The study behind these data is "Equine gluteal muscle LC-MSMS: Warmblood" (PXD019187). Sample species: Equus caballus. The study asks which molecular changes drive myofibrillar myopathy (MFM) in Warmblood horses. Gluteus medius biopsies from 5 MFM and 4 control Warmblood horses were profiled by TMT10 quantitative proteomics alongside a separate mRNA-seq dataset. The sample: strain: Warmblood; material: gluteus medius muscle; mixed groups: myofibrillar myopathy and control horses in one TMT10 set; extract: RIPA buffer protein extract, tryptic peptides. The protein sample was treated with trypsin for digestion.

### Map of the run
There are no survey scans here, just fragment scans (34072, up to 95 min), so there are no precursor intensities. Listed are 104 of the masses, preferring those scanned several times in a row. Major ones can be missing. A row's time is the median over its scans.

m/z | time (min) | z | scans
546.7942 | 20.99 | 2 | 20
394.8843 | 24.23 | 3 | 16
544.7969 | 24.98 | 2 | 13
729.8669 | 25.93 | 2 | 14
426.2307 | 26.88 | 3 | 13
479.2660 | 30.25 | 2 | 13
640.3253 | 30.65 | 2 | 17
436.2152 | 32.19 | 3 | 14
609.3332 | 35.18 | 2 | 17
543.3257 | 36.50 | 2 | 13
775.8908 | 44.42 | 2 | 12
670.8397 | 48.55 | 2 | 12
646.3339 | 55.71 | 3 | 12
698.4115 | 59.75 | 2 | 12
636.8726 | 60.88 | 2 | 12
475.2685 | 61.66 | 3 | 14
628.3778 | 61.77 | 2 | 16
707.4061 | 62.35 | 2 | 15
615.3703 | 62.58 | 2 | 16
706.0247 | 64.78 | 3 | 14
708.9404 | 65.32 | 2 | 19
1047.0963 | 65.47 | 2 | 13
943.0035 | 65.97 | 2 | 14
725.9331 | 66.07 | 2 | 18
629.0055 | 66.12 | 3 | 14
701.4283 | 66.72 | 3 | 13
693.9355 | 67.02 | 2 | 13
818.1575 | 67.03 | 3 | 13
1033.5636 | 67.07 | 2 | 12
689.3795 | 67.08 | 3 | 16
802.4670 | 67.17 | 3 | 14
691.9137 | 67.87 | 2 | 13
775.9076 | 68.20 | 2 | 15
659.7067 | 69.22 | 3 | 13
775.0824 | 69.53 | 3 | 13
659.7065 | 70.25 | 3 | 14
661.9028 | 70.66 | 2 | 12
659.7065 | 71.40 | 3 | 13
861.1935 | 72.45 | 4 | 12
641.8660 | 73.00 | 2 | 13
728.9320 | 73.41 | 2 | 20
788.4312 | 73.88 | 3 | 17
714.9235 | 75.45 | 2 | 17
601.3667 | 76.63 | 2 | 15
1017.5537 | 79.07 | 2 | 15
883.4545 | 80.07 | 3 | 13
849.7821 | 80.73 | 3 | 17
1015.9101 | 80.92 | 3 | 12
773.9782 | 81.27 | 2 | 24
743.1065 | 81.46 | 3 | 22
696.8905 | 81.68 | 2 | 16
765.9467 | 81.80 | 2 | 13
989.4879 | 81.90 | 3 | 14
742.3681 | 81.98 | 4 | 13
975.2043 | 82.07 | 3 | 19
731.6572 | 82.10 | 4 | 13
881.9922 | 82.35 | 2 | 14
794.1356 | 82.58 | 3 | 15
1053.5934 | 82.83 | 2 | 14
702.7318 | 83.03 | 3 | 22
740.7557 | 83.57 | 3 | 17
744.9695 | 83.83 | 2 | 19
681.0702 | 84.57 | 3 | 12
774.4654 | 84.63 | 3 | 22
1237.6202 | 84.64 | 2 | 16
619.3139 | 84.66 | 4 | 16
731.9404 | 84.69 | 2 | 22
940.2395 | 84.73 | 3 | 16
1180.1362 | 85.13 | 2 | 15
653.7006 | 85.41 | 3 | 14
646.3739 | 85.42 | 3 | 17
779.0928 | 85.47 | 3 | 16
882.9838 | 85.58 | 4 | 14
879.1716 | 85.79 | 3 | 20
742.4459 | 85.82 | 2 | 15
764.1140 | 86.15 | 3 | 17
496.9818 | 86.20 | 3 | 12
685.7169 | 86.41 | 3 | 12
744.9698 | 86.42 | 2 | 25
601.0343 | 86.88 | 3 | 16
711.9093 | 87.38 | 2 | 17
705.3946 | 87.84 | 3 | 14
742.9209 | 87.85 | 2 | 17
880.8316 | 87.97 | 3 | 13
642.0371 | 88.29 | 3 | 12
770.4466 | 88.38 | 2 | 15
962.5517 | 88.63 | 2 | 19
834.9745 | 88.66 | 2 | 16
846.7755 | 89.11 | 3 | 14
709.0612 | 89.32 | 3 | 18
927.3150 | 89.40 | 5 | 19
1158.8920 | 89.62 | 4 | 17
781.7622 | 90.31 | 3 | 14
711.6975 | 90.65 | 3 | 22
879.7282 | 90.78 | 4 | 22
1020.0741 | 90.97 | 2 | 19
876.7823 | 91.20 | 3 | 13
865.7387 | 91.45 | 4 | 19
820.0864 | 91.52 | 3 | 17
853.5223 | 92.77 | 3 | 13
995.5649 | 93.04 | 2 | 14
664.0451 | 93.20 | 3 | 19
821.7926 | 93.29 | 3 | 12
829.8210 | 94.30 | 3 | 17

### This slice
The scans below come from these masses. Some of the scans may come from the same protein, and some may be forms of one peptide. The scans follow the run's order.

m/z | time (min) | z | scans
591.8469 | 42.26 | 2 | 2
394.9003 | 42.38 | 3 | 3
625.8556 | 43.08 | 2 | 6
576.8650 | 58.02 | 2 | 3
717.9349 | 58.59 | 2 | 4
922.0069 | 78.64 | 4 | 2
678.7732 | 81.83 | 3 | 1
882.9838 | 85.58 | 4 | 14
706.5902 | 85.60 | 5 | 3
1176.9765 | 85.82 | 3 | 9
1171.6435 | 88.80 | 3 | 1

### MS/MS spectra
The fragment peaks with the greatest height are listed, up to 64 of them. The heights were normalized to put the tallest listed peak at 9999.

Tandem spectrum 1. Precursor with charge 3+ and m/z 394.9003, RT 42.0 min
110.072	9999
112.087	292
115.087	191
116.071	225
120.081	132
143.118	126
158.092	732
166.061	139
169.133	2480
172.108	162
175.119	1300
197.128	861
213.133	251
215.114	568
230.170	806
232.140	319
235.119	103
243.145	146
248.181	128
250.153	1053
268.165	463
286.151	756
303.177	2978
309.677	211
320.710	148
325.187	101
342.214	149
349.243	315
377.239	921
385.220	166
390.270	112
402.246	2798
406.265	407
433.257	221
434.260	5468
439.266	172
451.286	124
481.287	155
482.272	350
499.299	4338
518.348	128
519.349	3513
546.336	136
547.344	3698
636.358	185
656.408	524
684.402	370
Best candidate: [TMT6plex]-FGIHPVAGR
Confidence: near certain, 99%
Competing matches: n/a
Source protein: NAD(P) transhydrogenase, mitochondrial (NNT, A0A3Q2HMT7)
Fragment assignments: imm(H) = 110.072, imm(R-NH3) = 112.087, imm(F) = 120.081, y1-NH3 = 158.092, int PV-CO = 169.133, y1 = 175.119, int PV = 197.128, y2-NH3 = 215.114, tag ion = 230.170, y2 = 232.140, int HP = 235.119, y5++ = 250.153, int PVA = 268.165, y3-NH3 = 286.151, y3 = 303.177, int PVAG = 325.187, a1 = 349.243, b1 = 377.239, y4-NH3 = 385.220, y4 = 402.246, a2 = 406.265, b2 = 434.260, y5-NH3 = 482.272, y5 = 499.299, a3 = 519.349, b3 = 547.344, y6 = 636.358, a4 = 656.408, b4 = 684.402

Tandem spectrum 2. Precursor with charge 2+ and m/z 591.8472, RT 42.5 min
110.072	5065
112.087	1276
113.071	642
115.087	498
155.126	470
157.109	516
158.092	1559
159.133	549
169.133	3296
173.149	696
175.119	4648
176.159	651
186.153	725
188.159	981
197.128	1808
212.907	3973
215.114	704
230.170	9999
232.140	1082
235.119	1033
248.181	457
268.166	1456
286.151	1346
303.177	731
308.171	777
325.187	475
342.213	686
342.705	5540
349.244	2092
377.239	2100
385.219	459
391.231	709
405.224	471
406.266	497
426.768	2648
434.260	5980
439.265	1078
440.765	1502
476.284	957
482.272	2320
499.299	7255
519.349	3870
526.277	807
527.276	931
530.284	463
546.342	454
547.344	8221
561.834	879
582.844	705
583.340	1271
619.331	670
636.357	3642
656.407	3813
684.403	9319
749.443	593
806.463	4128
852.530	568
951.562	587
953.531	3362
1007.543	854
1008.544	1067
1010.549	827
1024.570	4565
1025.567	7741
Same neutral mass as scan 1, at another charge and at about the same time. The peaks in common include that scan's b2, b3, b4, y1, y2, y3, y5 and y6.
Best candidate: [TMT6plex]-FGIHPVAGR
Confidence: near certain, 99%
Competing matches: n/a
Source protein: NAD(P) transhydrogenase, mitochondrial (NNT, A0A3Q2HMT7)
Fragment assignments: imm(H) = 110.072, imm(R-NH3) = 112.087, y1-H2O = 157.109, y1-NH3 = 158.092, int PV-CO = 169.133, y1 = 175.119, int PV = 197.128, y2-NH3 = 215.114, tag ion = 230.170, y2 = 232.140, int HP = 235.119, int PVA = 268.166, y3-NH3 = 286.151, y3 = 303.177, int GIH = 308.171, int PVAG = 325.187, b4++ = 342.705, a1 = 349.244, b1 = 377.239, y4-NH3 = 385.219, b5++ = 391.231, int GIHP = 405.224, a2 = 406.266, b2 = 434.260, b6++ = 440.765, b7++ = 476.284, y5-NH3 = 482.272, y5 = 499.299, a3 = 519.349, b3 = 547.344, parent-H2O++ = 582.844, parent-NH3++ = 583.340, y6-NH3 = 619.331, y6 = 636.357, a4 = 656.407, b4 = 684.403, y7 = 749.443, y8 = 806.463, b7 = 951.562

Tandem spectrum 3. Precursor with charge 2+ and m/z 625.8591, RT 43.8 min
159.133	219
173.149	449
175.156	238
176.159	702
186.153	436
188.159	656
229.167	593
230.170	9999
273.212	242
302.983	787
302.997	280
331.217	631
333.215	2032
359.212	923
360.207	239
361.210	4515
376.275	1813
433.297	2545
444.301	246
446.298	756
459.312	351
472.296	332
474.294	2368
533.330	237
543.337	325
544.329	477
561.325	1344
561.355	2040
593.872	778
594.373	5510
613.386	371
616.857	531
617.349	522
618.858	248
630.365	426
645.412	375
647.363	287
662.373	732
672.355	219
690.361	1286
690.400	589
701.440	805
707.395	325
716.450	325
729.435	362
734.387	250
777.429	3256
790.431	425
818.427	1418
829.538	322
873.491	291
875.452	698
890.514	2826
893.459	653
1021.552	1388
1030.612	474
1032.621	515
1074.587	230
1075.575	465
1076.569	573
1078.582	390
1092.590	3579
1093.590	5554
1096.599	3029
Best candidate: [TMT6plex]-MLSEQGK[TMT6plex]
Confidence: near certain, 99%
Competing matches: n/a
Source protein: NAD(P) transhydrogenase, mitochondrial (NNT, A0A3Q2HMT7)
Fragment assignments: tag ion = 230.170, a1 = 333.215, b1 = 361.210, y1 = 376.275, y2 = 433.297, a2 = 446.298, b2 = 474.294, a3 = 533.330, y3-NH3 = 544.329, b3 = 561.325, y3 = 561.355, parent-H2O++ = 616.857, parent-NH3++ = 617.349, b4-H2O = 672.355, y4 = 690.400, y5 = 777.429, a5 = 790.431, b5 = 818.427, y6-NH3 = 873.491, b6 = 875.452, y6 = 890.514

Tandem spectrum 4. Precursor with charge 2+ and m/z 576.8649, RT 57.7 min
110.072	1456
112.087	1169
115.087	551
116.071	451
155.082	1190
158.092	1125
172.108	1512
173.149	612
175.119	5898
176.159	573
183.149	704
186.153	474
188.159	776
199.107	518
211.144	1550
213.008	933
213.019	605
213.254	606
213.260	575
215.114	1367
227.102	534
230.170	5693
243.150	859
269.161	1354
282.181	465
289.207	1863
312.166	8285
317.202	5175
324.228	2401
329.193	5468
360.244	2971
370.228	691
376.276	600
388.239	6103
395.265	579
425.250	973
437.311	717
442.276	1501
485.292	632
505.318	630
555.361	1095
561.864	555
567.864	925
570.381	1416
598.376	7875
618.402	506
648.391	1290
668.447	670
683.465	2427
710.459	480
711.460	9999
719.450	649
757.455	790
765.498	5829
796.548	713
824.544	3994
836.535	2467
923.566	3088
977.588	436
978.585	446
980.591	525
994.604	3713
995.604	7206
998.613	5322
Best candidate: [TMT6plex]-SAPLLLPGR
Confidence: near certain, 99%
Competing matches: n/a
Source protein: NAD(P) transhydrogenase, mitochondrial (NNT, A0A3Q2HMT7)
Fragment assignments: imm(R-NH3) = 112.087, int PG = 155.082, y1-NH3 = 158.092, y1 = 175.119, int PL-CO = 183.149, int PL = 211.144, y2-NH3 = 215.114, tag ion = 230.170, int APL = 282.181, a1 = 289.207, y3-NH3 = 312.166, b1 = 317.202, int PLL = 324.228, y3 = 329.193, a2 = 360.244, b2-H2O = 370.228, b2 = 388.239, int APLL = 395.265, y4-NH3 = 425.250, int PLLL = 437.311, y4 = 442.276, b3 = 485.292, y5 = 555.361, parent-H2O++ = 567.864, a4 = 570.381, b4 = 598.376, y6 = 668.447, a5 = 683.465, b5 = 711.460, y7 = 765.498, a6 = 796.548, b6 = 824.544, y8 = 836.535

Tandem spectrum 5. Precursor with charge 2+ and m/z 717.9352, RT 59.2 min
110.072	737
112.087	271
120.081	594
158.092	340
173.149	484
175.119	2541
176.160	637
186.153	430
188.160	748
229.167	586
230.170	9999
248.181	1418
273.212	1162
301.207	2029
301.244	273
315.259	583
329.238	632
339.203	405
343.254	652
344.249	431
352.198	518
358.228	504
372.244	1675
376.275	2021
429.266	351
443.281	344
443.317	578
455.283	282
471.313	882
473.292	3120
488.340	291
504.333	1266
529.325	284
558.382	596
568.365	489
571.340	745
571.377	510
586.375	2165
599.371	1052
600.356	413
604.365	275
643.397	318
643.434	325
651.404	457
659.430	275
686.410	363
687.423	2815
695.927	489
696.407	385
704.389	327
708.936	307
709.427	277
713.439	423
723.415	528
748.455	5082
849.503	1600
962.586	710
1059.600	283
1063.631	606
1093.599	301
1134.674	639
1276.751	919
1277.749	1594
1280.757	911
Best candidate: [TMT6plex]-AATITPFQK[TMT6plex]
Confidence: near certain, 99%
Competing matches: n/a
Source protein: NAD(P) transhydrogenase, mitochondrial (NNT, A0A3Q2HMT7)
Fragment assignments: imm(F) = 120.081, tag ion = 230.170, a1 = 273.212, b1 = 301.207, a2 = 344.249, b2 = 372.244, y1 = 376.275, b3-H2O = 455.283, b3 = 473.292, y2 = 504.333, a4 = 558.382, b4-H2O = 568.365, b4 = 586.375, y3 = 651.404, a5 = 659.430, b5 = 687.423, parent-H2O++ = 708.936, parent-NH3++ = 709.427, y4 = 748.455, y5 = 849.503, y6 = 962.586, b8 = 1059.600, y7 = 1063.631, y8 = 1134.674

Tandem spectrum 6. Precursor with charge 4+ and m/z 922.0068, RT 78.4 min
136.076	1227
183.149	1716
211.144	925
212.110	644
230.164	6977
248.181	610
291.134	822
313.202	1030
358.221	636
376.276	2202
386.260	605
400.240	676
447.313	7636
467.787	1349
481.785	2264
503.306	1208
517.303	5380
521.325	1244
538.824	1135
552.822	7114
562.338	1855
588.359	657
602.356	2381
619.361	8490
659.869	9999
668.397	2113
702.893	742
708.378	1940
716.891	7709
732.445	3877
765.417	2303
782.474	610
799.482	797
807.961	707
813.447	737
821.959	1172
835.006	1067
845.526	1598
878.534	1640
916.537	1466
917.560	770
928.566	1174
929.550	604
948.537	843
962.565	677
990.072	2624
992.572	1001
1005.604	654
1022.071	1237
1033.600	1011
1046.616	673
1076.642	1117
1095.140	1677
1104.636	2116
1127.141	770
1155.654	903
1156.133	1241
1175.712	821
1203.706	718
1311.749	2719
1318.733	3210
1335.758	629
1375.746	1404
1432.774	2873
Best candidate: [TMT6plex]-RSLGVGYAAVDNPIFYK[TMT6plex]PNTAM[Oxidation]LLGDAK[TMT6plex]
Confidence: near certain, 99%
Competing matches: n/a
Source protein: NAD(P) transhydrogenase, mitochondrial (NNT, A0A3Q2HMT7)
Fragment assignments: imm(Y) = 136.076, int PI-CO = 183.149, int PI = 211.144, b4-H2O++ = 313.202, y1 = 376.276, y2 = 447.313, b7++ = 481.785, b8++ = 517.303, int YK[TMT6plex] = 521.325, b9++ = 552.822, y3 = 562.338, b10++ = 602.356, y4 = 619.361, b11++ = 659.869, int FYK[TMT6plex] = 668.397, b12-NH3++ = 708.378, b12++ = 716.891, y5 = 732.445, b13++ = 765.417, b6-NH3 = 782.474, b14-NH3++ = 813.447, b14++ = 821.959, y6 = 845.526, int PIFYK[TMT6plex] = 878.534, y13-CH4SO++ = 916.537, y7-CH4SO = 928.566, y13++ = 948.537, b7 = 962.565, y14-CH4SO++ = 990.072, y7 = 992.572, a8 = 1005.604, y14++ = 1022.071, b8 = 1033.600, a9 = 1076.642, y16-CH4SO++ = 1095.140, b9 = 1104.636, y16++ = 1127.141, b17++ = 1155.654, a10 = 1175.712, b10 = 1203.706, y11-CH4SO = 1311.749, b11 = 1318.733, y11 = 1375.746, b12 = 1432.774

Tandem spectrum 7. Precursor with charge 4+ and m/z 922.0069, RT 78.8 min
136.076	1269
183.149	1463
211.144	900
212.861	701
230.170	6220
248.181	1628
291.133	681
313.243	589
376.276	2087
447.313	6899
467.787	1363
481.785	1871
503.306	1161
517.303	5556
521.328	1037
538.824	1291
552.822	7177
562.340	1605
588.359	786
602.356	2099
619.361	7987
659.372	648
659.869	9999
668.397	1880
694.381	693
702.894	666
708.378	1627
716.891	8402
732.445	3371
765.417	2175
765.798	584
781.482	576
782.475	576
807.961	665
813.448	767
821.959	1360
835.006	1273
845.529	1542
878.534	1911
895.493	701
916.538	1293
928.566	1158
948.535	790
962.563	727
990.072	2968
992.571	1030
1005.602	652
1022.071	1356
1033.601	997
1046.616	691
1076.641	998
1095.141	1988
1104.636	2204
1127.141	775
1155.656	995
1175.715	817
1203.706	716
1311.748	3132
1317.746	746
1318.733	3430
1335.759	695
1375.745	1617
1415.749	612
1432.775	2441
The same precursor as scan 6 and at about the same time. Shared peaks include scan 6's y4, y5, y6, y7, y11, y13++, y14++ and y16++.
Best candidate: [TMT6plex]-RSLGVGYAAVDNPIFYK[TMT6plex]PNTAM[Oxidation]LLGDAK[TMT6plex]
Confidence: near certain, 99%
Competing matches: n/a
Source protein: NAD(P) transhydrogenase, mitochondrial (NNT, A0A3Q2HMT7)
Fragment assignments: imm(Y) = 136.076, int PI-CO = 183.149, int PI = 211.144, tag ion = 230.170, y1 = 376.276, y2 = 447.313, b7++ = 481.785, b8++ = 517.303, int YK[TMT6plex] = 521.328, b9++ = 552.822, y3 = 562.340, b10++ = 602.356, y4 = 619.361, b11++ = 659.869, int FYK[TMT6plex] = 668.397, b12-NH3++ = 708.378, b12++ = 716.891, y5 = 732.445, b13++ = 765.417, b6-H2O = 781.482, b6-NH3 = 782.475, b14-NH3++ = 813.448, b14++ = 821.959, y6 = 845.529, int PIFYK[TMT6plex] = 878.534, b15++ = 895.493, y13-CH4SO++ = 916.538, y7-CH4SO = 928.566, y13++ = 948.535, b7 = 962.563, y14-CH4SO++ = 990.072, y7 = 992.571, a8 = 1005.602, y14++ = 1022.071, b8 = 1033.601, a9 = 1076.641, y16-CH4SO++ = 1095.141, b9 = 1104.636, y16++ = 1127.141, b17++ = 1155.656, a10 = 1175.715, b10 = 1203.706, y11-CH4SO = 1311.748, b11 = 1318.733, y11 = 1375.745, b12-NH3 = 1415.749, b12 = 1432.775

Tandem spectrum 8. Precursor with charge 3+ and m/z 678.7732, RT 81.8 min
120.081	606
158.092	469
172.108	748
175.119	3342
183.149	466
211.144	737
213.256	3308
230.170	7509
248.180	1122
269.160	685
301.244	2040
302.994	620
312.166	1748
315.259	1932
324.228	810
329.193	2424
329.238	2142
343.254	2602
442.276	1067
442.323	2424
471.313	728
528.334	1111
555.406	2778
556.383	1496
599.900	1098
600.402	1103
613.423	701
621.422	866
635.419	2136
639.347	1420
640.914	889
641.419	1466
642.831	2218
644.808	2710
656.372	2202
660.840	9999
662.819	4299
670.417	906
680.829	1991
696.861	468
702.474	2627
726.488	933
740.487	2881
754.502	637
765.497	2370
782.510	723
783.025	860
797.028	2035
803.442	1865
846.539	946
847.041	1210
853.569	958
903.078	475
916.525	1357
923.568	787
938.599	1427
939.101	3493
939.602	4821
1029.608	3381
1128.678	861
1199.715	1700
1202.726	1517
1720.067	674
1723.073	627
Relative to scan 4, the neutral mass is about 881.58 Da heavier. Shared peaks include scan 4's y1, y3, y4 and y7.
Best candidate: [TMT6plex]-LQGILK[TMT6plex]SAPLLLPGR
Confidence: near certain, 99%
Competing matches: n/a
Source protein: NAD(P) transhydrogenase, mitochondrial (NNT, A0A3Q2HMT7)
Fragment assignments: y1-NH3 = 158.092, y1 = 175.119, tag ion = 230.170, y3-NH3 = 312.166, a1 = 315.259, int PLL = 324.228, y3 = 329.193, b1 = 343.254, y4 = 442.276, b2 = 471.313, b3 = 528.334, b6++ = 556.383, b7++ = 599.900, b7++ 13C = 600.402, a4 = 613.423, b8++ = 635.419, y10++ = 640.914, b4 = 641.419, b10++ = 740.487, b5 = 754.502, y7 = 765.497, y13++ = 782.510, b11++ = 797.028, y14++ = 846.539, y14++ 13C = 847.041, b12++ = 853.569, y9 = 923.568

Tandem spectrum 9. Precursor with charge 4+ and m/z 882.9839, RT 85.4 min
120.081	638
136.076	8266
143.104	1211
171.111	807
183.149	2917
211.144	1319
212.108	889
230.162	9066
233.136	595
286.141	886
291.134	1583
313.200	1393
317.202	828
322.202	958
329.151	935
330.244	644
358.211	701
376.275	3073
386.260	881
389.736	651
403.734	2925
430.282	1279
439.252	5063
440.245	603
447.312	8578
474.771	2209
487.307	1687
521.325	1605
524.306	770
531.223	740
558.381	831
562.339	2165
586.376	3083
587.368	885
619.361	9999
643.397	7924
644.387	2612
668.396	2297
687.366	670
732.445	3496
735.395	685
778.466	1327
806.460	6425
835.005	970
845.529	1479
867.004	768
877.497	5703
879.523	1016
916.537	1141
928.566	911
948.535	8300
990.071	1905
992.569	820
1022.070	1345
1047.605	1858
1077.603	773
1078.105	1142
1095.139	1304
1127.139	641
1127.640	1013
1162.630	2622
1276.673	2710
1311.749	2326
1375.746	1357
Relative to scan 6, this peptide measures about 156.09 Da lighter. Shared peaks include scan 6's y3, y4, y5, y6, y7, y11, y14++ and y16++. Moved by the same mass: scan 6's b7 to 806.460 (b6 here), b8 to 877.497 (b7 here), b9 to 948.535 (b8 here), b10 to 1047.605 (b9 here), b11 to 1162.630 (b10 here).
Best candidate: [TMT6plex]-SLGVGYAAVDNPIFYK[TMT6plex]PNTAM[Oxidation]LLGDAK[TMT6plex]
Confidence: near certain, 99%
Competing matches: n/a
Source protein: NAD(P) transhydrogenase, mitochondrial (NNT, A0A3Q2HMT7)
Fragment assignments: imm(F) = 120.081, imm(Y) = 136.076, int LG = 171.111, int PI-CO = 183.149, int PI = 211.144, int AVD = 286.141, b1 = 317.202, y5-NH3++ = 358.211, y1 = 376.275, b2 = 430.282, y2 = 447.312, b3 = 487.307, int YK[TMT6plex] = 521.325, int PNTAM[Oxidation] = 531.223, a4 = 558.381, y3 = 562.339, b4 = 586.376, y4 = 619.361, b5 = 643.397, int FYK[TMT6plex] = 668.396, y5 = 732.445, a6 = 778.466, b6 = 806.460, y12-CH4SO++ = 835.005, y6 = 845.529, y12++ = 867.004, b7 = 877.497, y7-CH4SO = 928.566, b8 = 948.535, y14-CH4SO++ = 990.071, y7 = 992.569, y14++ = 1022.070, b9 = 1047.605, b16++ = 1077.603, b16++ 13C = 1078.105, y16-CH4SO++ = 1095.139, y16++ = 1127.139, y16++ 13C = 1127.640, b10 = 1162.630, b11 = 1276.673, y11-CH4SO = 1311.749, y11 = 1375.746

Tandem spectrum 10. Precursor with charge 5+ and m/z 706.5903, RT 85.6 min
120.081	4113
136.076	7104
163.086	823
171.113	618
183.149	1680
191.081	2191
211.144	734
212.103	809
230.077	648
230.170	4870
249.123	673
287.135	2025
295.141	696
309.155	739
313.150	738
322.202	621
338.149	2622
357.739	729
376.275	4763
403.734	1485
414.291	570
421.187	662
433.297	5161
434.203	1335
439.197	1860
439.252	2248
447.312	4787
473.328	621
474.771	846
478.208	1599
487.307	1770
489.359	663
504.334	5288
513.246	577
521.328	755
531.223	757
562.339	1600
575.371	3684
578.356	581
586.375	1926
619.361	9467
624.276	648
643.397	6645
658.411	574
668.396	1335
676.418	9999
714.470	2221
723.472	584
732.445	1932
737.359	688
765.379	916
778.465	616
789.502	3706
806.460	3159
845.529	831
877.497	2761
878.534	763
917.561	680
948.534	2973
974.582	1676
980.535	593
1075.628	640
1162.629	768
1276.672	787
Same neutral mass as scan 9, at another charge and at about the same time. Recurring here: scan 9's b10, b11, y1, y2, y3, y4, y5 and y6.
Best candidate: [TMT6plex]-SLGVGYAAVDNPIFYK[TMT6plex]PNTAM[Oxidation]LLGDAK[TMT6plex]
Confidence: near certain, 99%
Competing matches: n/a
Source protein: NAD(P) transhydrogenase, mitochondrial (NNT, A0A3Q2HMT7)
Fragment assignments: imm(F) = 120.081, imm(Y) = 136.076, int LG = 171.113, int PI-CO = 183.149, int PI = 211.144, int NP = 212.103, int DN = 230.077, tag ion = 230.170, int NTA = 287.135, int PNT-H2O = 295.141, int PNT = 313.150, y1 = 376.275, y2 = 447.312, b3 = 487.307, int YK[TMT6plex] = 521.328, int PNTAM[Oxidation] = 531.223, y3 = 562.339, b4 = 586.375, y4 = 619.361, b5 = 643.397, int FYK[TMT6plex] = 668.396, y5 = 732.445, a6 = 778.465, b6 = 806.460, y6 = 845.529, b7 = 877.497, int PIFYK[TMT6plex] = 878.534, b8 = 948.534, b10 = 1162.629, b11 = 1276.672

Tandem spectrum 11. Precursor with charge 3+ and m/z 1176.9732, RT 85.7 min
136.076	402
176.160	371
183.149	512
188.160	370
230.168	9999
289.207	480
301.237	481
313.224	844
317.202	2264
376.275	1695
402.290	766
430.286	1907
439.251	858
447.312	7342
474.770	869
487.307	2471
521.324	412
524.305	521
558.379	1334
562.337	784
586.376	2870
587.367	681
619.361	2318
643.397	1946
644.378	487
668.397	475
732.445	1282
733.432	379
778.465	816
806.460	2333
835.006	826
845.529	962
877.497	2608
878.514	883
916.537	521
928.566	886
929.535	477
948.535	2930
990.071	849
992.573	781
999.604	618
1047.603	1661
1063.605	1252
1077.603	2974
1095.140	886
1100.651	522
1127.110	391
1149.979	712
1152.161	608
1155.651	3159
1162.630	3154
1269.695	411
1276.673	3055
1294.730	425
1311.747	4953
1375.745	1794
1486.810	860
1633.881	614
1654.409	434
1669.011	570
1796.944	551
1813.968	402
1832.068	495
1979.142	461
Same neutral mass as scan 9, in a different charge state and at about the same time. Shared peaks include scan 9's y1, y2, y3, y4, y5, y6, y7 and y11.
Best candidate: [TMT6plex]-SLGVGYAAVDNPIFYK[TMT6plex]PNTAM[Oxidation]LLGDAK[TMT6plex]
Confidence: near certain, 99%
Competing matches: n/a
Source protein: NAD(P) transhydrogenase, mitochondrial (NNT, A0A3Q2HMT7)
Fragment assignments: imm(Y) = 136.076, tag ion = 230.168, a1 = 289.207, b1 = 317.202, y1 = 376.275, a2 = 402.290, b2 = 430.286, y2 = 447.312, b3 = 487.307, a4 = 558.379, y3 = 562.337, b4 = 586.376, y4 = 619.361, b5 = 643.397, int FYK[TMT6plex] = 668.397, y5 = 732.445, a6 = 778.465, b6 = 806.460, y6 = 845.529, b7 = 877.497, y7-CH4SO = 928.566, b8 = 948.535, y7 = 992.573, y8-CH4SO = 999.604, b9 = 1047.603, y8 = 1063.605, b16++ = 1077.603, y9-CH4SO = 1100.651, parent-CH4SO+++ = 1155.651, b10 = 1162.630, b11 = 1276.673, y11-CH4SO = 1311.747, y11 = 1375.745, b13 = 1486.810, b14 = 1633.881, y12-CH4SO = 1669.011, b15 = 1796.944, y13-CH4SO = 1832.068, y14-CH4SO = 1979.142

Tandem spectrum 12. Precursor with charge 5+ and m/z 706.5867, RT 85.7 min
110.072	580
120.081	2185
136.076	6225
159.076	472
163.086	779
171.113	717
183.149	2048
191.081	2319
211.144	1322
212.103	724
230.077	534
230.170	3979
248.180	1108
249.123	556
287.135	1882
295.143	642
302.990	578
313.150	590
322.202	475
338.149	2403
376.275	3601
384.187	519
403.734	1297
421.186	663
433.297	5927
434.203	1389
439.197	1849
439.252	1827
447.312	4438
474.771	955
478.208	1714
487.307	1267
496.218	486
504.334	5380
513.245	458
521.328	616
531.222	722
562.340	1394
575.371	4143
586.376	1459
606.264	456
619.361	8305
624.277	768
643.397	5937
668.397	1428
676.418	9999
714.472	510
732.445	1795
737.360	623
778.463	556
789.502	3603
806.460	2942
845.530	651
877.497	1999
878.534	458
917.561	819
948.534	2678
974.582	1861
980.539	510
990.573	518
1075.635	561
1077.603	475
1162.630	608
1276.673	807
Same neutral mass as scan 11, at another charge and at about the same time. Recurring here: scan 11's b11, b16++, y1, y2, y3, y4, y5 and y6.
Best candidate: [TMT6plex]-SLGVGYAAVDNPIFYK[TMT6plex]PNTAM[Oxidation]LLGDAK[TMT6plex]
Confidence: near certain, 99%
Competing matches: n/a
Source protein: NAD(P) transhydrogenase, mitochondrial (NNT, A0A3Q2HMT7)
Fragment assignments: imm(F) = 120.081, imm(Y) = 136.076, tag ion = 230.170, int NTA = 287.135, int PNT = 313.150, y1 = 376.275, int PNTA = 384.187, y2 = 447.312, b3 = 487.307, int PNTAM[Oxidation] = 531.222, y3 = 562.340, b4 = 586.376, y4 = 619.361, b5 = 643.397, int FYK[TMT6plex] = 668.397, y5 = 732.445, a6 = 778.463, b6 = 806.460, y6 = 845.530, b7 = 877.497, int PIFYK[TMT6plex] = 878.534, b8 = 948.534, b16++ = 1077.603, b10 = 1162.630, b11 = 1276.673

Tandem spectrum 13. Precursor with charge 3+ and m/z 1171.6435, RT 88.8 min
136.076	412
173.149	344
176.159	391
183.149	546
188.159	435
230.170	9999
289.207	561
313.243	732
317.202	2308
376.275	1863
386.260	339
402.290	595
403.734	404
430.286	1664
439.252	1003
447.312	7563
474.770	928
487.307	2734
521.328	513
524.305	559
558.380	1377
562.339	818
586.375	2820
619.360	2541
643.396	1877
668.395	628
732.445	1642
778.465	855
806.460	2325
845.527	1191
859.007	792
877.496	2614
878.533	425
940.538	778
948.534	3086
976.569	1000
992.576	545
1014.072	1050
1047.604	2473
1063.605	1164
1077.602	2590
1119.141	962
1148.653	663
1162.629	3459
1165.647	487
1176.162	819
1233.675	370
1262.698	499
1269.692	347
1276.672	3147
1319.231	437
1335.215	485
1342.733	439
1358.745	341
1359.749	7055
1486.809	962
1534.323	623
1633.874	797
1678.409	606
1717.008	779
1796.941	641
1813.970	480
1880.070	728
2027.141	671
Relative to scan 12, the neutral mass is about 15.99 Da lighter. The peaks in common include scan 12's b11, b16++, y1, y2, y3, y4, y5 and y6.
Best candidate: [TMT6plex]-SLGVGYAAVDNPIFYK[TMT6plex]PNTAMLLGDAK[TMT6plex]
Confidence: near certain, 99%
Competing matches: n/a
Source protein: NAD(P) transhydrogenase, mitochondrial (NNT, A0A3Q2HMT7)
Fragment assignments: imm(Y) = 136.076, tag ion = 230.170, a1 = 289.207, b1 = 317.202, y1 = 376.275, a2 = 402.290, b2 = 430.286, y2 = 447.312, b3 = 487.307, int YK[TMT6plex] = 521.328, y8++ = 524.305, a4 = 558.380, y3 = 562.339, b4 = 586.375, y4 = 619.360, b5 = 643.396, int FYK[TMT6plex] = 668.395, y5 = 732.445, a6 = 778.465, b6 = 806.460, y6 = 845.527, y12++ = 859.007, b7 = 877.496, int PIFYK[TMT6plex] = 878.533, y13++ = 940.538, b8 = 948.534, y7 = 976.569, y14++ = 1014.072, b9 = 1047.604, b16++ = 1077.602, y16++ = 1119.141, y9 = 1148.653, b10 = 1162.629, parent-H2O+++ = 1165.647, y17++ = 1176.162, b19++ = 1233.675, y10 = 1262.698, b11 = 1276.672, y11-NH3 = 1342.733, y11 = 1359.749, b13 = 1486.809, b14 = 1633.874, y12 = 1717.008, b15 = 1796.941, y13 = 1880.070, y14 = 2027.141

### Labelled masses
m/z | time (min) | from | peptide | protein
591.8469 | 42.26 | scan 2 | [TMT6plex]-FGIHPVAGR | NNT
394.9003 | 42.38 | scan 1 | [TMT6plex]-FGIHPVAGR | NNT
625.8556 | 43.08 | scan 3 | [TMT6plex]-MLSEQGK[TMT6plex] | NNT
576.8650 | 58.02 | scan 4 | [TMT6plex]-SAPLLLPGR | NNT
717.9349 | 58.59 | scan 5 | [TMT6plex]-AATITPFQK[TMT6plex] | NNT
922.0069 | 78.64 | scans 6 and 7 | [TMT6plex]-RSLGVGYAAVDNPIFYK[TMT6plex]PNTAM[Oxidation]LLGDAK[TMT6plex] | NNT
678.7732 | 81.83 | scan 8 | [TMT6plex]-LQGILK[TMT6plex]SAPLLLPGR | NNT
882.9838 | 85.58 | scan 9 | [TMT6plex]-SLGVGYAAVDNPIFYK[TMT6plex]PNTAM[Oxidation]LLGDAK[TMT6plex] | NNT
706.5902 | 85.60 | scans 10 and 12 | [TMT6plex]-SLGVGYAAVDNPIFYK[TMT6plex]PNTAM[Oxidation]LLGDAK[TMT6plex] | NNT
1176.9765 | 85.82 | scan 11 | [TMT6plex]-SLGVGYAAVDNPIFYK[TMT6plex]PNTAM[Oxidation]LLGDAK[TMT6plex] | NNT
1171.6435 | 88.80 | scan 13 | [TMT6plex]-SLGVGYAAVDNPIFYK[TMT6plex]PNTAMLLGDAK[TMT6plex] | NNT

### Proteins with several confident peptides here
- Scans 1, 2, 3, 4, 5, 6, 7, 8, 9, 10, 11, 12 and 13: 7 peptides of NAD(P) transhydrogenase, mitochondrial (NNT, A0A3Q2HMT7). These scans cover residues 465-473, 765-779, 993-999, 1003-1011 and 1086-1113 of its 1129 residues.